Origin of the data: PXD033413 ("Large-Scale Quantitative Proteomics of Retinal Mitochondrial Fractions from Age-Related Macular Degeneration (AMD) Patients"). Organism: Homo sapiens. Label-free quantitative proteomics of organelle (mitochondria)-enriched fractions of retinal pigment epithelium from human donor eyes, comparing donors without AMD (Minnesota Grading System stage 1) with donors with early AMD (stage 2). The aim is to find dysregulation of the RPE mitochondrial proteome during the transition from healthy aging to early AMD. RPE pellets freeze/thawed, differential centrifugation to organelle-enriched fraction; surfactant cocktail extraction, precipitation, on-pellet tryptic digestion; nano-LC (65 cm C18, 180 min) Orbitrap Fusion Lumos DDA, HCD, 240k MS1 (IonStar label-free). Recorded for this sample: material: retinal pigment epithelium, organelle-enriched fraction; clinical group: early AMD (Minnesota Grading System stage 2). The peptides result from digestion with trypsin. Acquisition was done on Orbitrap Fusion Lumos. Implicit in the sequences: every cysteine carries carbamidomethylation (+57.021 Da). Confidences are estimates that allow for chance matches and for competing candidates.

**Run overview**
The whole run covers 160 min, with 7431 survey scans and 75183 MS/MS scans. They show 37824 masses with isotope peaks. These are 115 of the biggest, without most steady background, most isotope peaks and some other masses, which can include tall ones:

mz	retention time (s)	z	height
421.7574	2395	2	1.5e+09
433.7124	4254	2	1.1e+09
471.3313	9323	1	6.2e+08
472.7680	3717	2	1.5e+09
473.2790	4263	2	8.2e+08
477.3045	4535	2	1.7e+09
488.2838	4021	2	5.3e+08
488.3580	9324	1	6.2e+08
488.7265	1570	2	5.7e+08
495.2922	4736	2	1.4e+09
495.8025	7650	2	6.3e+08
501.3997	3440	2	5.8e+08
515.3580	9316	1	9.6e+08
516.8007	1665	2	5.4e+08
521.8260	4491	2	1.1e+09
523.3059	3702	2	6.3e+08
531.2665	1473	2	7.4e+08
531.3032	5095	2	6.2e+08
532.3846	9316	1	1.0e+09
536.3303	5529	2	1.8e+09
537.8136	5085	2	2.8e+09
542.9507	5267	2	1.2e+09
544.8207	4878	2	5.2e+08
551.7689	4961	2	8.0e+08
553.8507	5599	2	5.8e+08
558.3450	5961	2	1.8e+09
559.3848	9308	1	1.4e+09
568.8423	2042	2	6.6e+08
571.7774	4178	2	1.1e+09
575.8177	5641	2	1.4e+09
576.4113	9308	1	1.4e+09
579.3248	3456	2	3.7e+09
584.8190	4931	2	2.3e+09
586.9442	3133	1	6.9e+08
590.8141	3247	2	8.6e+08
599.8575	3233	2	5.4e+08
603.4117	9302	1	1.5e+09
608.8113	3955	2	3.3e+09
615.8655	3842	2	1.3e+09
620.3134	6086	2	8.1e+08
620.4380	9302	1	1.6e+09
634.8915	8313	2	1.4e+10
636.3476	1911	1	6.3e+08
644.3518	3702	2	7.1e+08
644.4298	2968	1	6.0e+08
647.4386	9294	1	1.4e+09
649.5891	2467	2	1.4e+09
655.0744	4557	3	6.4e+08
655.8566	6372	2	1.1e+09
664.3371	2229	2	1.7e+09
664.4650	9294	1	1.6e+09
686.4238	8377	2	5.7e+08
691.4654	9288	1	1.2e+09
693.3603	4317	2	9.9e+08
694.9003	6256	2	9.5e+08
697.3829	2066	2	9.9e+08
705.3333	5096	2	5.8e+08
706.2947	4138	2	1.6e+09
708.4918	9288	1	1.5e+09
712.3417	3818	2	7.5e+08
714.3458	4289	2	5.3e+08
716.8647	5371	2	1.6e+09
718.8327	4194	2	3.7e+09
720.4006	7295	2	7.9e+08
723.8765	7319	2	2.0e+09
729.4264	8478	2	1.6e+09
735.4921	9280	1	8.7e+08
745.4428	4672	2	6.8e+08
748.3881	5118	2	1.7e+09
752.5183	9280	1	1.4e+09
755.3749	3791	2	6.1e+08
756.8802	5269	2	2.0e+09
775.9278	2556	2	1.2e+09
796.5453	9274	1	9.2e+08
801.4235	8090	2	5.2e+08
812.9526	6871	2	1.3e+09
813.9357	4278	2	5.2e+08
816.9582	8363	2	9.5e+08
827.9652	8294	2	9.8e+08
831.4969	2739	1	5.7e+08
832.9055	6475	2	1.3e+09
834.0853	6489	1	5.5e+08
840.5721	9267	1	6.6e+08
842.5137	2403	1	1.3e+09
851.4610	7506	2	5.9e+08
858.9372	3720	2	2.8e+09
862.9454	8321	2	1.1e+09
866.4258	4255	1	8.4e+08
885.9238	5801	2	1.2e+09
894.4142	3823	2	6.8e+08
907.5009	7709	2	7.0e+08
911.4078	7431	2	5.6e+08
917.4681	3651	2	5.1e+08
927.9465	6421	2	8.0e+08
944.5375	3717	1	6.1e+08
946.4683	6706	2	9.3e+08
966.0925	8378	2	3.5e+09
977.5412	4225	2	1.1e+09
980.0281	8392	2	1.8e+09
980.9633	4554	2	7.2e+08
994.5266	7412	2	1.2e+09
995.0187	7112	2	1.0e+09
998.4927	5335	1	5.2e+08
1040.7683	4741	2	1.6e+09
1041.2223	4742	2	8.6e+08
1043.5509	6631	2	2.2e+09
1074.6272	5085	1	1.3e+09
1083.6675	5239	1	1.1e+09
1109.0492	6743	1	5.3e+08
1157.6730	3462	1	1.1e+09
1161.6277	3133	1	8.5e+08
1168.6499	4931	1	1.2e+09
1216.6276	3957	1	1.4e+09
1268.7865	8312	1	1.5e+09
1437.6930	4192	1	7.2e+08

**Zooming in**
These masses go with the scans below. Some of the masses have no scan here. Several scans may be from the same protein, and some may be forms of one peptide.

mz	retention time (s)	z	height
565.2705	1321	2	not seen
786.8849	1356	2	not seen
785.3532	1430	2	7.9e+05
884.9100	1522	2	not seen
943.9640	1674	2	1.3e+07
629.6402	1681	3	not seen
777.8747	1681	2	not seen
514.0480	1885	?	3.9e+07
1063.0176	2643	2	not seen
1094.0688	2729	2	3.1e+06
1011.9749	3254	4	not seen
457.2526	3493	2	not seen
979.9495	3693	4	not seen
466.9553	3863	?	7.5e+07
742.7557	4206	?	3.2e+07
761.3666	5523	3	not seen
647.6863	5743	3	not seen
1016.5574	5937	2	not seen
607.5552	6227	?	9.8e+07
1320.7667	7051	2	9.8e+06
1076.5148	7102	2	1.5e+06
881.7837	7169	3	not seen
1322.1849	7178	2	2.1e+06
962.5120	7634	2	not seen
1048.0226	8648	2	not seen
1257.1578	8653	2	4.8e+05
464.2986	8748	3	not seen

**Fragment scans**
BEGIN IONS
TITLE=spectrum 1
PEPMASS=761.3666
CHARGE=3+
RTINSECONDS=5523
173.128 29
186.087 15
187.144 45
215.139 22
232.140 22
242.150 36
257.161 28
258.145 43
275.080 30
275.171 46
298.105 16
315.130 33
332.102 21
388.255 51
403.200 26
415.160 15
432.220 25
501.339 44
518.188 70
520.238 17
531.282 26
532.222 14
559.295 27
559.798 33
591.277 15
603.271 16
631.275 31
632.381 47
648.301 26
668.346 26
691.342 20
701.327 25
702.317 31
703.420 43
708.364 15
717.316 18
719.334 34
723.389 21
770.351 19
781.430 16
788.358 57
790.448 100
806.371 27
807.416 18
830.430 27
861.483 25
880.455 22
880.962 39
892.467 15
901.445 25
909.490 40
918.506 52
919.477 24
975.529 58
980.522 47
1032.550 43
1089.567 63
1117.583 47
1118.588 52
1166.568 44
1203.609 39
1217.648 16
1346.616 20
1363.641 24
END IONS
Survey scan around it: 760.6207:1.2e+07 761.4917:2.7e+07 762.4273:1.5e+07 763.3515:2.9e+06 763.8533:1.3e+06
Rank 1: QGEYGLASICNGGGGASAMLIQK (prob. 0.99)
Protein: Acetyl-CoA acetyltransferase, mitochondrial (ACAT1, P24752)
Peak annotations:
790.448 y7
518.188 b5-NH3
1089.567 y12
975.529 y10
788.358 b8-H2O
918.506 y9
388.255 y3
632.381 y5
275.171 y2
501.339 y4
1032.550 y11
703.420 y6
258.145 y2-NH3
1203.609 y13
719.334 b7
315.130 b3
702.317 b7-NH3
631.275 b6-NH3
275.080 internal-CN
257.161 y2-H2O
806.371 b8
403.200 internal-SAML
648.301 b6
861.483 y8
901.445 b9-H2O
701.327 b7-H2O
1363.641 y14
332.102 internal-CNG
1346.616 y14-NH3
691.342 a7
298.105 b3-NH3
186.087 b2
Likely interfering peptide: LQVEHTVTEEITDVDLVHAQIHVAEGR (4+), giving y2 232.140, b2 242.150, y4 432.220, y6 668.346, b6 708.364, y7 781.430, y8 909.490, y9 980.522, y10 1117.583, b10 1166.568

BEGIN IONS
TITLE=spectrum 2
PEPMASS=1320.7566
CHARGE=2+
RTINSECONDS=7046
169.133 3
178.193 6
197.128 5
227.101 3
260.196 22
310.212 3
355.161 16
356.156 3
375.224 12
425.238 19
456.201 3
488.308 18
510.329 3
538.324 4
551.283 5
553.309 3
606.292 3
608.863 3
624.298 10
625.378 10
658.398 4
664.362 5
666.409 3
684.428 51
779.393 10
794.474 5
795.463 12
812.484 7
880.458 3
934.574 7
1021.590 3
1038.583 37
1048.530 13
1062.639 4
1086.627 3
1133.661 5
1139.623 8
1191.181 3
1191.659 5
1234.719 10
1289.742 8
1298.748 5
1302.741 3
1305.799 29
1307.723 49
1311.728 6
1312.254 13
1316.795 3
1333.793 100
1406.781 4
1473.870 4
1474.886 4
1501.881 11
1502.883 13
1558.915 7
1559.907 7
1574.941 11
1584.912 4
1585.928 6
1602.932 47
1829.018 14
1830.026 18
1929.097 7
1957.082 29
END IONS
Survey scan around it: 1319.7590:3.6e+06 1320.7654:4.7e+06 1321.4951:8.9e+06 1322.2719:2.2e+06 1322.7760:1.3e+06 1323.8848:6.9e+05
Rank 1: GVAGALRPLVQATVPATPEQPVLDLK (prob. 0.99)
Protein: Cytochrome b-c1 complex subunit Rieske, mitochondrial (UQCRFS1, P47985) (or a close relative)
Peak annotations:
1333.793 b14
684.428 y6
1307.723 y12
1602.932 b17
1038.583 y9
1957.082 b20
1305.799 a14
260.196 y2
425.238 internal-PVLD
488.308 y4
1830.026 b19 M+1
355.161 internal-PEQ
1829.018 b19
1312.254 prec-NH3(2+)
1502.883 b16 M+1
795.463 y7-NH3
375.224 y3
1574.941 a17
1501.881 b16
625.378 b7
1234.719 b13
624.298 internal-PATPEQ
1139.623 y10
1929.097 a20
934.574 b10
812.484 y7
1585.928 b17-H2O M+1
1133.661 b12
664.362 internal-PEQPVL
197.128 internal-VP
551.283 internal-PEQPV
794.474 y7-H2O
538.324 internal-PVLDL
658.398 b14-H2O(2+)
1062.639 b11
1584.912 b17-H2O
1406.781 y13
666.409 y6-H2O
169.133 internal-VP-CO
227.101 internal-PE
608.863 b13-H2O(2+)
1086.627 y20(2+)
310.212 internal-PLV

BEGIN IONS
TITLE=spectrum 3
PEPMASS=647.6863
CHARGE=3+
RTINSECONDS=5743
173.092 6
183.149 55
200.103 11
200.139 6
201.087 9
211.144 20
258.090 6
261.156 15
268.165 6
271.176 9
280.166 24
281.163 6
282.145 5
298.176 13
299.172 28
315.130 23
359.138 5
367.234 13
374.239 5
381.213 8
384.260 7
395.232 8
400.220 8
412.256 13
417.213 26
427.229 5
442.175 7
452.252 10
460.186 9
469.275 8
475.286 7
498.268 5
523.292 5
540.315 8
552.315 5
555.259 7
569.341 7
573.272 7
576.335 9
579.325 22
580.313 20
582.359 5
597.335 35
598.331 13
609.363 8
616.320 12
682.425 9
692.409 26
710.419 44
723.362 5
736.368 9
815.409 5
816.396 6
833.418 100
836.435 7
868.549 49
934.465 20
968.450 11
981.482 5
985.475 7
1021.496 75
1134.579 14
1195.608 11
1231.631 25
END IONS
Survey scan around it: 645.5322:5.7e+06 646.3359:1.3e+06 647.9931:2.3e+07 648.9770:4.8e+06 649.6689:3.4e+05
Rank 1: QAVLGAGLPISTPCTTINK (prob. 0.99)
Protein: Acetyl-CoA acetyltransferase, mitochondrial (ACAT1, P24752)
Peak annotations:
833.418 y7
1021.496 y9
183.149 internal-LP-CO
710.419 b8
597.335 b7
299.172 b3
417.213 y7(2+)
692.409 b8-H2O
1231.631 y11
280.166 internal-PIS-H2O
579.325 b7-H2O
211.144 internal-LP
580.313 b7-NH3
934.465 y8
261.156 y2
1134.579 y10
298.176 internal-PIS
412.256 b4
616.320 y11(2+)
200.103 b2
452.252 b5-NH3
682.425 a8
576.335 y5
736.368 y6
271.176 a3
460.186 internal-TPCT
469.275 b5
395.232 b4-NH3
540.315 b6
569.341 a7
573.272 internal-PCTTI
475.286 y4
384.260 a4
816.396 y7-NH3
258.090 internal-PC
281.163 b3-H2O
268.165 internal-GLP
374.239 y3
359.138 internal-TPC
523.292 b6-NH3
815.409 y7-H2O
282.145 b3-NH3

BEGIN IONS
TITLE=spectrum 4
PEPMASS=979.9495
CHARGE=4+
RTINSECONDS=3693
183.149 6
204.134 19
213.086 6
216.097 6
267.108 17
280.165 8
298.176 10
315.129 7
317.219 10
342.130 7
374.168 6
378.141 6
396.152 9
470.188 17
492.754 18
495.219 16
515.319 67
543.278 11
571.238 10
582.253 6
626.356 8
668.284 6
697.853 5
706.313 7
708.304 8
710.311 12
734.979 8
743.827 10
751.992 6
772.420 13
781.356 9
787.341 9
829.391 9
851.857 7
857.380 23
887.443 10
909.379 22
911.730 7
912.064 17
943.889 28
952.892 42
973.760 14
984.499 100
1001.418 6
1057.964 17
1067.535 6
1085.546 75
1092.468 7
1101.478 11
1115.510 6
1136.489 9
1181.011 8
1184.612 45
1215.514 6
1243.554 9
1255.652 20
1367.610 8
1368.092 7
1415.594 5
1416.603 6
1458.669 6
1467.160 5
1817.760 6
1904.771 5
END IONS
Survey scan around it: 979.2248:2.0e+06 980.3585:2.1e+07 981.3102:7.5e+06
Rank 1: HEEVSQFKEEGDASEDSPLSSASSQAVTPDEQPTLGK (prob. 0.99)
Protein: Ermin (ERMN, Q8TAM6)
Peak annotations:
984.499 y9
1085.546 y10
515.319 y5
1184.612 y11
952.892 b17(2+)
943.889 b17-H2O(2+)
857.380 b7
909.379 b16(2+)
1255.652 y12
204.134 y2
492.754 y9(2+)
267.108 b2
1057.964 b19(2+)
912.064 b26(3+) M+1
470.188 internal-PDEQ
495.219 b4
772.420 y7
710.311 b6
543.278 y10(2+)
1101.478 b20(2+)
887.443 y8
317.219 y3
743.827 b13(2+)
298.176 internal-SPL
396.152 b3
1136.489 b21-NH3(2+)
1243.554 b10
787.341 b14(2+)
626.356 y6-NH3
708.304 b12(2+)
280.165 internal-SPL-H2O
1092.468 b20-H2O(2+)
851.857 b15(2+)
342.130 internal-PDE
911.730 b26(3+)
1416.603 b12 M+1
1067.535 y10-H2O
668.284 internal-PDEQPT
582.253 b5
378.141 b3-H2O
1215.514 b23-NH3(2+)
216.097 internal-SQ
1001.418 b18(2+)
1817.760 b16
213.086 internal-PD
374.168 internal-ASSQ
1467.160 b28(2+)
1415.594 b12
1904.771 b17

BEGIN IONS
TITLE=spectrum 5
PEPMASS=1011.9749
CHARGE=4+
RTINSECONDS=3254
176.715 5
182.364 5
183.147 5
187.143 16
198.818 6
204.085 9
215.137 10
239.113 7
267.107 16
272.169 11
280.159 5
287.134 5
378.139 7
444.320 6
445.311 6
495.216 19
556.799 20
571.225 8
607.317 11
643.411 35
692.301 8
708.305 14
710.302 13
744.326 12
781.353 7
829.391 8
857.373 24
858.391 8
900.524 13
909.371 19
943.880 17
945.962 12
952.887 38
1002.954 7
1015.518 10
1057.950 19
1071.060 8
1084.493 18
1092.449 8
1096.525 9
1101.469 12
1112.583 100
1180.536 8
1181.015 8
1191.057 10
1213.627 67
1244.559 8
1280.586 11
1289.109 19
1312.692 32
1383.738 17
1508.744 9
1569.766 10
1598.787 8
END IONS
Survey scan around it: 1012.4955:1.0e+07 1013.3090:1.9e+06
Against scan 4, the neutral mass is about 128.10 Da heavier. Shared peaks include that scan's b4, b6, b7, b12(2+), b16(2+), b17(2+), b19(2+) and b20(2+). Moved by the same mass, divided by the ion's charge: scan 4's y3 to 445.311 (y4 here), y5 to 643.411 (y6 here), y7 to 900.524 (y8 here), y9 to 1112.583 (y10 here), y9(2+) to 556.799 (y10(2+) here).
Rank 1: HEEVSQFKEEGDASEDSPLSSASSQAVTPDEQPTLGKK (prob. 0.90)
Protein: Ermin (ERMN, Q8TAM6)
Peak annotations:
1112.583 y10
1213.627 y11
952.887 b17(2+)
643.411 y6
1312.692 y12
857.373 b7
556.799 y10(2+)
495.216 b4
1057.950 b19(2+)
909.371 b16(2+)
943.880 b17-H2O(2+)
1383.738 y13
187.143 internal-TL-CO
267.107 b2
708.305 b12(2+)
710.302 b6
900.524 y8
1101.469 b20(2+)
607.317 y11(2+)
1015.518 y9
215.137 internal-TL
1071.060 y21(2+)
1092.449 b20-H2O(2+)
692.301 b6-H2O
239.113 a2
378.139 b3-H2O
445.311 y4
287.134 internal-SQA

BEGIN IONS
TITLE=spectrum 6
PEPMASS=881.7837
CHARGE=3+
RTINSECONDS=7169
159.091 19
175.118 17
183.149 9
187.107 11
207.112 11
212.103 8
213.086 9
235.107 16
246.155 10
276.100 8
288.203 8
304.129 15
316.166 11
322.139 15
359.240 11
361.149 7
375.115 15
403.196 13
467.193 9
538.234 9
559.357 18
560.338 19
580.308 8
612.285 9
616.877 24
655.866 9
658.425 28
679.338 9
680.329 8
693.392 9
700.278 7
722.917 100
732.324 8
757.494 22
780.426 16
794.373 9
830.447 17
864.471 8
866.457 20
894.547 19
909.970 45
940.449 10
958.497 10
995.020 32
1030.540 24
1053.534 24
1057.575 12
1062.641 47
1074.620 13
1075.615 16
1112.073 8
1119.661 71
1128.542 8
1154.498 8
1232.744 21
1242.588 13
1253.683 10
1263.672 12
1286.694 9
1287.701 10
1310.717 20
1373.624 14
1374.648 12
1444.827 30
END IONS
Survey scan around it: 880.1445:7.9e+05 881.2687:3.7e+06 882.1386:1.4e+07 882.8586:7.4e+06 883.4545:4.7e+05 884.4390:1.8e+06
Rank 1: VSFSYAGLSGDDPDLGPAHVVTVIAR (prob. 0.99)
Protein: Transmembrane protein 43 (TMEM43, Q9BTV4)
Peak annotations:
722.917 y14(2+)
1119.661 y11
1062.641 y10
909.970 y18(2+)
995.020 y20(2+)
1444.827 y14
658.425 y6
1030.540 y21(2+)
616.877 y12(2+)
757.494 y7
1232.744 y12
866.457 y17(2+)
894.547 y8
560.338 y11(2+)
559.357 y5
175.118 y1
780.426 y15(2+)
235.107 internal-SF
322.139 internal-SFS
304.129 internal-SFS-H2O
375.115 internal-SGDD
403.196 b4-H2O
316.166 b3-H2O
207.112 internal-SF-CO
359.240 y3
187.107 b2
246.155 y2
213.086 internal-DP
1112.073 y22(2+)

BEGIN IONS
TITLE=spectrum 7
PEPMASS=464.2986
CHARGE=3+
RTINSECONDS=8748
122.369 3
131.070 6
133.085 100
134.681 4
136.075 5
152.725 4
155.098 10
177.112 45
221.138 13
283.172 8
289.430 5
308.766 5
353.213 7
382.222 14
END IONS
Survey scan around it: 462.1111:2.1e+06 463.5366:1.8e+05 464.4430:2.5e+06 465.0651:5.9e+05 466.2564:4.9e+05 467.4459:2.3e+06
Rank 1: LPAALLRRPGLGR at M+1 (prob. 0.35)
Protein: ATP synthase F(1) complex subunit delta, mitochondrial (ATP5F1D, P30049), if the peptide is right
Peak annotations:
353.213 b4

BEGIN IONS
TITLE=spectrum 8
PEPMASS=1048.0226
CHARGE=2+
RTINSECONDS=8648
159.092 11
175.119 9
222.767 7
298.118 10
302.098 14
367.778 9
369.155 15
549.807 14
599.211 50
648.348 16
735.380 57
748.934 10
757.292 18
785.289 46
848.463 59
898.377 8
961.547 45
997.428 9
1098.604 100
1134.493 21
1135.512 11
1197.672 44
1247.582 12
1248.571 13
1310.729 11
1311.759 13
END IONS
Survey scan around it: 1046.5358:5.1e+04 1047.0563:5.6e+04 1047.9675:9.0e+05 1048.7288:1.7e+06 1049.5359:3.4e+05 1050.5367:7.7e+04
Rank 1: [Gln->pyro-Glu]-QWADDWLVHLISPNVYR (prob. 0.99)
Protein: Prostaglandin E synthase 2 (PTGES2, Q9H7Z7)
Peak annotations:
1098.604 y9
848.463 y7
735.380 y6
599.211 b5
785.289 b6
961.547 y8
1197.672 y10
1134.493 b9
757.292 a6
648.348 y5
369.155 b3
549.807 y9(2+)
302.098 internal-ADD
1247.582 b10
159.092 immonium W
298.118 b2
997.428 b8
175.119 y1
898.377 b7

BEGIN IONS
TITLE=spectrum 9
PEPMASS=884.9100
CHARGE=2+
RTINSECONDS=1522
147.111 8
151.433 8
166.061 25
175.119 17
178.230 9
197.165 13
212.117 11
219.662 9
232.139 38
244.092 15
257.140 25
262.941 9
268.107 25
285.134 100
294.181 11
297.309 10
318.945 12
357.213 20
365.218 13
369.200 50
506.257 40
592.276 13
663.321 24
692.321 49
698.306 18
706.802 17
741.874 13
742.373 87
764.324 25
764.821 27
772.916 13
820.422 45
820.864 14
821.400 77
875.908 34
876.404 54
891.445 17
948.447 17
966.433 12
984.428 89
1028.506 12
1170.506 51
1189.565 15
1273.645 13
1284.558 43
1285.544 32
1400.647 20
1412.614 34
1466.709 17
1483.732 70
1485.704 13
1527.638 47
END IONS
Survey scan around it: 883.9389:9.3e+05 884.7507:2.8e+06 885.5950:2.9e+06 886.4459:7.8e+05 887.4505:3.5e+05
Rank 1: KIDQNWYEGEHHGR (prob. 0.99)
Protein: Sorbin and SH3 domain-containing protein 2 (SORBS2, O94875)
Peak annotations:
984.428 y8
876.404 prec-NH3(2+)
1170.506 y9
369.200 y3
692.321 y6
1527.638 y12
1284.558 y10
506.257 y4
232.139 y2
875.908 prec-H2O(2+)
1412.614 y11
764.821 y12(2+) M+1
764.324 y12(2+)
357.213 b3
948.447 b7
175.119 y1
706.802 y11(2+)
244.092 internal-DQ
820.864 y13(2+)

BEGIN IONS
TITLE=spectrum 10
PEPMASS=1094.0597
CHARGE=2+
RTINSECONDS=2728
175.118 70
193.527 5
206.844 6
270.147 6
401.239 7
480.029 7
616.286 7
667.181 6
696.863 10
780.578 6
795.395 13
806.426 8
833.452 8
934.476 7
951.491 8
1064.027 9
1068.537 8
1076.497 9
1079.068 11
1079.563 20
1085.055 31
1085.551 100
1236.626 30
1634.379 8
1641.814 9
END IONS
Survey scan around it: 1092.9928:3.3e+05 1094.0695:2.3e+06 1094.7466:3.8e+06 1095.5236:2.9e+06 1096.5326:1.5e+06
Rank 1: SSILQHERPASLYQSSIDR (prob. 0.90)
Protein: Sorbin and SH3 domain-containing protein 2 (SORBS2, O94875)
Peak annotations:
1085.551 prec-NH3(2+)
175.118 y1
1085.055 prec-H2O(2+)
1236.626 y11
795.395 b7
696.863 y12(2+)
1641.814 y14-NH3
951.491 b8
1068.537 y9
934.476 b8-NH3
401.239 b4
270.147 b3-H2O

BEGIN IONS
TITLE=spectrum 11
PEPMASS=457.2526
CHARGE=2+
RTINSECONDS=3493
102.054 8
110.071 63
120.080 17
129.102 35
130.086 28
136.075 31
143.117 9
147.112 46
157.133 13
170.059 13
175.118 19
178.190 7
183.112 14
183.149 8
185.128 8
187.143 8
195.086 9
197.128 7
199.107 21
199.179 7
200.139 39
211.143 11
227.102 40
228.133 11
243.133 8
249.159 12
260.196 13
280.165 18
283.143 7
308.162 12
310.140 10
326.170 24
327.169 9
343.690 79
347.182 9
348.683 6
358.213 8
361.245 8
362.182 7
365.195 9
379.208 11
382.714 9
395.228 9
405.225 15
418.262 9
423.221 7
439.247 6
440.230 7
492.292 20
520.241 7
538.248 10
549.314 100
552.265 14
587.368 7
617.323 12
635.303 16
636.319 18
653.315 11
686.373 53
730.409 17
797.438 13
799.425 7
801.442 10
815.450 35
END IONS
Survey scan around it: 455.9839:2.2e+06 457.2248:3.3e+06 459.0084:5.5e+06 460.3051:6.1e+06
Rank 1: NLHGLFGR (prob. 0.98)
Protein: Cytochrome c (CYCS, P99999)
Peak annotations:
549.314 y5
343.690 y6(2+)
110.071 immonium H
686.373 y6
200.139 a2
492.292 y4
175.118 y1
120.080 immonium F
228.133 b2
379.208 y3
347.182 b3-H2O
365.195 b3
362.182 y3-NH3

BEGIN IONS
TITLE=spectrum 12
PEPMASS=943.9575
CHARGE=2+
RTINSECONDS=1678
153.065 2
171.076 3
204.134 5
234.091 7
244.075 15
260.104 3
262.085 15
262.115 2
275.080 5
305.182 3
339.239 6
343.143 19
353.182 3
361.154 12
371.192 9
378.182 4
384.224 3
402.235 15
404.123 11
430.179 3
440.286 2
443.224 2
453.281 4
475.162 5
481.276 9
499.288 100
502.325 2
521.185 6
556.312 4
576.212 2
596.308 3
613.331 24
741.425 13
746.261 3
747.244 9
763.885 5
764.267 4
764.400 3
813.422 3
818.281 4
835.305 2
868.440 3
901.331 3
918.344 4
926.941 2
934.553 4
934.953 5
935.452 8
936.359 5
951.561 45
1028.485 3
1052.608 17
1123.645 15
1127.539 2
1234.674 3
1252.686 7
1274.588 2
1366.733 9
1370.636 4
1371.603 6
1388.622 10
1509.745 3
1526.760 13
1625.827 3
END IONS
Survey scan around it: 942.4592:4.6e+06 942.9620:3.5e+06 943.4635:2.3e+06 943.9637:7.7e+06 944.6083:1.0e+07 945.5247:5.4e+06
Rank 1: CTVCNEATPIKNPPTGK (prob. 0.99)
Protein: Type 2 phosphatidylinositol 4,5-bisphosphate 4-phosphatase (PIP4P2, Q8N4L2)
Peak annotations:
499.288 y5
951.561 y9
613.331 y6
343.143 b3-H2O
1052.608 y10
1123.645 y11
262.085 b2
402.235 y4
244.075 b2-H2O
1526.760 y14
741.425 y7
361.154 b3
404.123 internal-CNE
1388.622 b12
1366.733 y13
481.276 y5-H2O
747.244 b6-NH3
935.452 prec-NH3(2+)
234.091 a2
1252.686 y12
339.239 internal-PIK
1371.603 b12-NH3
521.185 b4
763.885 y14(2+)
934.953 prec-H2O(2+)
275.080 internal-CN
475.162 internal-CNEA
936.359 b8
204.134 y2
453.281 internal-PIKN
818.281 b7-NH3
918.344 b8-H2O
764.267 b6
384.224 y4-H2O
1625.827 y15
596.308 y6-NH3
305.182 y3
1234.674 y12-H2O
260.104 internal-VC
746.261 b6-H2O
813.422 y15(2+)
1509.745 y14-NH3
353.182 internal-PPTG
440.286 internal-TPIK
1274.588 b11
835.305 b7

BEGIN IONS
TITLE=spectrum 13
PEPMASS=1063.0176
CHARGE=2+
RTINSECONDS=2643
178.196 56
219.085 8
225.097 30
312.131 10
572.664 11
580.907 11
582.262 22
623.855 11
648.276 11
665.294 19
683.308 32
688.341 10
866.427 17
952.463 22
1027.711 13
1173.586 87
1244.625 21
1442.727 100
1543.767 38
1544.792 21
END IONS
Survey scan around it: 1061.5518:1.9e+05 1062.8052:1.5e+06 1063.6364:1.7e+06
Rank 1: SHSGNVTPTAPPYLQESSPR (prob. 0.90)
Protein: Type 2 phosphatidylinositol 4,5-bisphosphate 4-phosphatase (PIP4P2, Q8N4L2)
Peak annotations:
1442.727 y13
1173.586 y10
1543.767 y14
683.308 b7
225.097 b2
582.262 b6
1244.625 y11
665.294 b7-H2O
312.131 b3

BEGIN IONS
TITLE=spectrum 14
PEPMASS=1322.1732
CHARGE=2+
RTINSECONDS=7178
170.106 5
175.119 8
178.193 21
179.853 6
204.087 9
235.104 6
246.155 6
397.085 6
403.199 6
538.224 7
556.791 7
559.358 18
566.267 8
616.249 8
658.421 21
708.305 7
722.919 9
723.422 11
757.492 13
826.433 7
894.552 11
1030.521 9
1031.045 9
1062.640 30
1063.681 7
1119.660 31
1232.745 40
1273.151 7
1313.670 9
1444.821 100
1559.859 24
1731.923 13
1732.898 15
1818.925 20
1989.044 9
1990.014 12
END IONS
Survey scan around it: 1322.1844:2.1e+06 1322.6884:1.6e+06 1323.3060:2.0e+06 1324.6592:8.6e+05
Same neutral mass as scan 6, in a different charge state and at about the same time. Shared peaks include scan 6's y6, y7, y8, y10, y11, y12, y14 and y14(2+).
Rank 1: VSFSYAGLSGDDPDLGPAHVVTVIAR (prob. 0.99)
Protein: Transmembrane protein 43 (TMEM43, Q9BTV4)
Peak annotations:
1444.821 y14
1232.745 y12
1119.660 y11
1062.640 y10
1559.859 y15
658.421 y6
1818.925 y18
559.358 y5
1731.923 y17
757.492 y7
723.422 y14(2+) M+1
894.552 y8
722.919 y14(2+)
1989.044 y20
1313.670 prec-NH3(2+)
175.119 y1
566.267 b5-H2O
403.199 b4-H2O
246.155 y2

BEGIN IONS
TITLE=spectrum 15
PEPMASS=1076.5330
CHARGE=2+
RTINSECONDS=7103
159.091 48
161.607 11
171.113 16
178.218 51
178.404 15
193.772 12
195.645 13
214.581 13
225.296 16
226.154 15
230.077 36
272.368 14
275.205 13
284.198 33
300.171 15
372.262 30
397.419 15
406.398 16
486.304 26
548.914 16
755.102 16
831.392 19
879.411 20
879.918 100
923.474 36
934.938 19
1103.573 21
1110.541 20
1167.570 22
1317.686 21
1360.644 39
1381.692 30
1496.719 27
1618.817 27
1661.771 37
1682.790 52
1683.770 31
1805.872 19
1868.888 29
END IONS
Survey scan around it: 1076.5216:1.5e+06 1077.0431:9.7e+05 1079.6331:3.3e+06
Rank 1: GIIWGEDTLM[Oxidation]EYLENPKK (prob. 0.99)
Protein: Cytochrome c (CYCS, P99999)
Peak annotations:
1682.790 y14
159.091 immonium W
1360.644 b12-CH4SO
284.198 b3
1381.692 y11
372.262 y3
1868.888 y15
1496.719 y12
486.304 y4
1167.570 y9
1103.573 y9-CH4SO
934.938 y15(2+)
171.113 b2
275.205 y2

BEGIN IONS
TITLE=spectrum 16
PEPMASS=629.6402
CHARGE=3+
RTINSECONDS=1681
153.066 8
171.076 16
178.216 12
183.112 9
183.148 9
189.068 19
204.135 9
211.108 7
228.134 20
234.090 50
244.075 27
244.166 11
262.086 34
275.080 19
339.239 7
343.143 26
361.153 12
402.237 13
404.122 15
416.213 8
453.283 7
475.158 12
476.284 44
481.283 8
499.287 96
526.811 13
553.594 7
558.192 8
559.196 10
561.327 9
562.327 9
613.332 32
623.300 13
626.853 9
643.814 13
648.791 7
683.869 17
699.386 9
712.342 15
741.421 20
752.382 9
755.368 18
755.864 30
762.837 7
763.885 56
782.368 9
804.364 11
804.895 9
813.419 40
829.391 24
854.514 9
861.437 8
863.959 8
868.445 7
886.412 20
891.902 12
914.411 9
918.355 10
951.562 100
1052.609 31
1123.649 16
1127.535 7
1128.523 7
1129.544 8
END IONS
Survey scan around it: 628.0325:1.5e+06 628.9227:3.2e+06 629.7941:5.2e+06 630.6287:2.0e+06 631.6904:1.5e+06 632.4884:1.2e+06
Same neutral mass as scan 12, in a different charge state and at about the same time. The peaks in common include scan 12's y5, y6, y7, y9, y10, y11, y14(2+) and y15(2+).
Rank 1: CTVCNEATPIKNPPTGK (prob. 0.99)
Protein: Type 2 phosphatidylinositol 4,5-bisphosphate 4-phosphatase (PIP4P2, Q8N4L2)
Peak annotations:
951.562 y9
499.287 y5
763.885 y14(2+)
234.090 a2
476.284 y9(2+)
813.419 y15(2+)
262.086 b2
613.332 y6
1052.609 y10
755.864 y14-NH3(2+) M+1
244.075 b2-H2O
343.143 b3-H2O
741.421 y7
275.080 internal-CN
755.368 y14-NH3(2+)
683.869 y13(2+)
1123.649 y11
404.122 internal-CNE
402.237 y4
526.811 y10(2+)
361.153 b3
475.158 internal-CNEA
562.327 y11(2+)
204.135 y2
854.514 y8
626.853 y12(2+)
453.283 internal-PIKN
339.239 internal-PIK

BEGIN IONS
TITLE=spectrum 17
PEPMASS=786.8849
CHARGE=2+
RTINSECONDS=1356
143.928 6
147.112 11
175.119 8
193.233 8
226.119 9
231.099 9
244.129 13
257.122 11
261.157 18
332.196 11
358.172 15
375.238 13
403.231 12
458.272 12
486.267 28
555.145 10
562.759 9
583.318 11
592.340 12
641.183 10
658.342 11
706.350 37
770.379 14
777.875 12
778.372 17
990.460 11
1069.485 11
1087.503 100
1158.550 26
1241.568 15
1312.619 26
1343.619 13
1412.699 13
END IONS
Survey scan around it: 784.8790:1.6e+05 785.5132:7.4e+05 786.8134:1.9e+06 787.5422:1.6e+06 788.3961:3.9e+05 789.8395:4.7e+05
Rank 1: no reliable match

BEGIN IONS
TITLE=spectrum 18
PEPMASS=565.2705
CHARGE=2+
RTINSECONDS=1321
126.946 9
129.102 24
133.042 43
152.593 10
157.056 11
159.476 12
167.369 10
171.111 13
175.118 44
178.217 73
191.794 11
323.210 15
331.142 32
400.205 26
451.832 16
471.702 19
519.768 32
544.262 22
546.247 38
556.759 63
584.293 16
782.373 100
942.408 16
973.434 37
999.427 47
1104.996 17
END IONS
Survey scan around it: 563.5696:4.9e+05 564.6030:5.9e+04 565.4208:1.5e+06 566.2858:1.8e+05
Rank 1: IGCPRPNCR (prob. 0.98)
Protein: Type 2 phosphatidylinositol 4,5-bisphosphate 4-phosphatase (PIP4P2, Q8N4L2)
Peak annotations:
782.373 y6-NH3
556.759 prec-NH3(2+)
999.427 y8-NH3
175.118 y1
133.042 immonium C(cam)
546.247 y4
331.142 b3
400.205 y6(2+)
471.702 y7-NH3(2+)
584.293 b5
942.408 y7-NH3
171.111 b2

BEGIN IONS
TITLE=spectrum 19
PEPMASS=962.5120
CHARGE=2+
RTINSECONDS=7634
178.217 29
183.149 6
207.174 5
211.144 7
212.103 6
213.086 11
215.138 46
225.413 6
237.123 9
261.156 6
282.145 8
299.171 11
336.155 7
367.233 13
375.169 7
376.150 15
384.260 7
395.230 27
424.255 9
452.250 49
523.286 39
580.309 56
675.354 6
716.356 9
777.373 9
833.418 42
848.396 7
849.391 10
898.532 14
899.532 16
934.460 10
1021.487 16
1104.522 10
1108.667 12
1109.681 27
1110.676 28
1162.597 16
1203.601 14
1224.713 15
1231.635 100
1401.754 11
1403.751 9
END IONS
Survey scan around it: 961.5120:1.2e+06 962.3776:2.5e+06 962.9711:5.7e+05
Compared with scan 3, this peptide measures about 17.03 Da lighter. Shared peaks include scan 3's y2, y7, y8 and y11. Moved by the same mass: that scan's b3 to 282.145, b4 to 395.230, b5 to 452.250, b6 to 523.286, b7 to 580.309.
Rank 1: [Gln->pyro-Glu]-QAVLGAGLPISTPCTTINK (prob. 0.99)
Protein: Acetyl-CoA acetyltransferase, mitochondrial (ACAT1, P24752)
Peak annotations:
1231.635 y11
580.309 b7
452.250 b5
215.138 internal-TI
833.418 y7
523.286 b6
395.230 b4
367.233 a4
299.171 internal-LGAG
934.460 y8
424.255 a5
282.145 b3
211.144 internal-LP
261.156 y2
183.149 internal-LP-CO

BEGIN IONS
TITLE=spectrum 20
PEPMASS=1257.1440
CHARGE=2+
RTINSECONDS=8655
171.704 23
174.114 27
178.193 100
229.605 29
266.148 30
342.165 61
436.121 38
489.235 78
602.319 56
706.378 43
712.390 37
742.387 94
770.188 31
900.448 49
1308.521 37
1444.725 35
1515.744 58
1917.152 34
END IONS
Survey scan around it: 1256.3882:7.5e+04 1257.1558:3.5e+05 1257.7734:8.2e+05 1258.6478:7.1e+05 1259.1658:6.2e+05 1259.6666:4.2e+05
Rank 1: [Acetyl]-ALDFLAGCAGGVAGVLVGHPFDTVK (prob. 0.60)
Protein: Mitochondrial basic amino acids transporter (SLC25A29, Q8N8R3), if the peptide is right
Peak annotations:
489.235 b4
342.165 b3
602.319 b5
706.378 y6

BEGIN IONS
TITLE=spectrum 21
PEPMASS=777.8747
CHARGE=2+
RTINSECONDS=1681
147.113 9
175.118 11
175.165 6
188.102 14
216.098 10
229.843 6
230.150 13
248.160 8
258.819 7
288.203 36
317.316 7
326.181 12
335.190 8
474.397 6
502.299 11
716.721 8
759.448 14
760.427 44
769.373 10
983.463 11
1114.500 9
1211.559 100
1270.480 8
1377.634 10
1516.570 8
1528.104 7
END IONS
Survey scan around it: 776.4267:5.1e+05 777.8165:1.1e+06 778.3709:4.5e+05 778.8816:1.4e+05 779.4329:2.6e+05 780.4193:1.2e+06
Rank 1: NTKPMTTFQEETK (prob. 0.99)
Protein: Mitochondrial nucleoid-associated protein 1 (MTNAP1, Q9BSJ5)
Peak annotations:
1211.559 y10
188.102 a2
230.150 y2-H2O
326.181 b3-H2O
983.463 y8
216.098 b2
1114.500 y9
147.113 y1
248.160 y2

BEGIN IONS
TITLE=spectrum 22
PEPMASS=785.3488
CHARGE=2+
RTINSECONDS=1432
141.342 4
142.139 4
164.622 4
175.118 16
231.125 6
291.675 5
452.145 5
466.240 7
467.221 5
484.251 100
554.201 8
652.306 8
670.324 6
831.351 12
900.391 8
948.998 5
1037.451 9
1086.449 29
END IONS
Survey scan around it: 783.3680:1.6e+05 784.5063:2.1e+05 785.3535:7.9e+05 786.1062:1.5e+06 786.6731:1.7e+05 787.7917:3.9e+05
Rank 1: SSTEKHDWDPPDR (prob. 0.90)
Protein: Sorbin and SH3 domain-containing protein 2 (SORBS2, O94875)
Peak annotations:
484.251 y4
1086.449 b9
175.118 y1
1037.451 y8
554.201 internal-HDWD
652.306 b6-H2O
900.391 y7
466.240 y4-H2O
670.324 b6
467.221 y4-NH3

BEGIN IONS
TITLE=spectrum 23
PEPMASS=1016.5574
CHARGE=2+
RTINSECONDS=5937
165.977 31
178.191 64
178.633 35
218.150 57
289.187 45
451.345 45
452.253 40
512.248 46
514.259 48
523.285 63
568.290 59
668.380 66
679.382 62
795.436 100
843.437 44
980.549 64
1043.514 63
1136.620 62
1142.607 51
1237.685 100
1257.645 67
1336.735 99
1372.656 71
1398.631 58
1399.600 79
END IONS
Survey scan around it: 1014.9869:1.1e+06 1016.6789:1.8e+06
Rank 1: KGFSYLVTGVTTVGVAYAAK (prob. 0.90)
Protein: Cytochrome b-c1 complex subunit Rieske, mitochondrial (UQCRFS1, P47985) (or a close relative)
Peak annotations:
1237.685 y13
795.436 b7
1336.735 y14
668.380 b13-H2O(2+)
980.549 y10
523.285 y5
1136.620 y12
679.382 y7
218.150 y2
289.187 y3
452.253 y4

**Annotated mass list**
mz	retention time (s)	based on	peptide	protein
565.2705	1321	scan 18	IGCPRPNCR	PIP4P2
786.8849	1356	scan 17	unknown	-
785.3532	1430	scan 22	SSTEKHDWDPPDR	SORBS2
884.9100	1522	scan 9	KIDQNWYEGEHHGR	SORBS2
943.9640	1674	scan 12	CTVCNEATPIKNPPTGK	PIP4P2
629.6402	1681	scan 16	CTVCNEATPIKNPPTGK	PIP4P2
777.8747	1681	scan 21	NTKPMTTFQEETK	MTNAP1
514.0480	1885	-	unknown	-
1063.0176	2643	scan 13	SHSGNVTPTAPPYLQESSPR	PIP4P2
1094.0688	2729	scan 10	SSILQHERPASLYQSSIDR	SORBS2
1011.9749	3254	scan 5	HEEVSQFKEEGDASEDSPLSSASSQAVTPDEQPTLGKK	ERMN
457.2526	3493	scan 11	NLHGLFGR	CYCS
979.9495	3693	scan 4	HEEVSQFKEEGDASEDSPLSSASSQAVTPDEQPTLGK	ERMN
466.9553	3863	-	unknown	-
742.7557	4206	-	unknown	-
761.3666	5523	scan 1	QGEYGLASICNGGGGASAMLIQK	ACAT1
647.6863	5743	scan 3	QAVLGAGLPISTPCTTINK	ACAT1
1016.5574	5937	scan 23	KGFSYLVTGVTTVGVAYAAK	UQCRFS1 (or a close relative)
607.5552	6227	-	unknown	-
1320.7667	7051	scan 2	GVAGALRPLVQATVPATPEQPVLDLK	UQCRFS1 (or a close relative)
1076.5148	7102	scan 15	GIIWGEDTLM[Oxidation]EYLENPKK	CYCS
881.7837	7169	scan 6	VSFSYAGLSGDDPDLGPAHVVTVIAR	TMEM43
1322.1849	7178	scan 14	VSFSYAGLSGDDPDLGPAHVVTVIAR	TMEM43
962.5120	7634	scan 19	[Gln->pyro-Glu]-QAVLGAGLPISTPCTTINK	ACAT1
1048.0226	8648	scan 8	[Gln->pyro-Glu]-QWADDWLVHLISPNVYR	PTGES2
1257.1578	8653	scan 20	[Acetyl]-ALDFLAGCAGGVAGVLVGHPFDTVK (uncertain)	SLC25A29, if the peptide is right
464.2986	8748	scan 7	LPAALLRRPGLGR at M+1 (only a guess)	ATP5F1D, if the peptide is right

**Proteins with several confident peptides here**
- Scans 1, 3 and 19: 2 peptides of Acetyl-CoA acetyltransferase, mitochondrial (ACAT1, P24752). These scans cover residues 106-124 and 404-426 of its 427 residues.
- Scans 2 and 23: 2 peptides of Cytochrome b-c1 complex subunit Rieske, mitochondrial (UQCRFS1, P47985). These scans cover residues 21-46 and 111-130 of its 274 residues. Each could also come from a close relative.
- Scans 4 and 5: 2 peptides of Ermin (ERMN, Q8TAM6). These scans cover residues 210-247 of its 284 residues.
- Scans 9, 10 and 22: 3 peptides of Sorbin and SH3 domain-containing protein 2 (SORBS2, O94875). These scans cover residues 186-198, 220-238 and 895-908 of its 1100 residues.
- Scans 11 and 15: 2 peptides of Cytochrome c (CYCS, P99999). These scans cover residues 32-39 and 57-74 of its 105 residues.
- Scans 12, 13, 16 and 18: 3 peptides of Type 2 phosphatidylinositol 4,5-bisphosphate 4-phosphatase (PIP4P2, Q8N4L2). These scans cover residues 16-35, 78-94 and 114-122 of its 257 residues.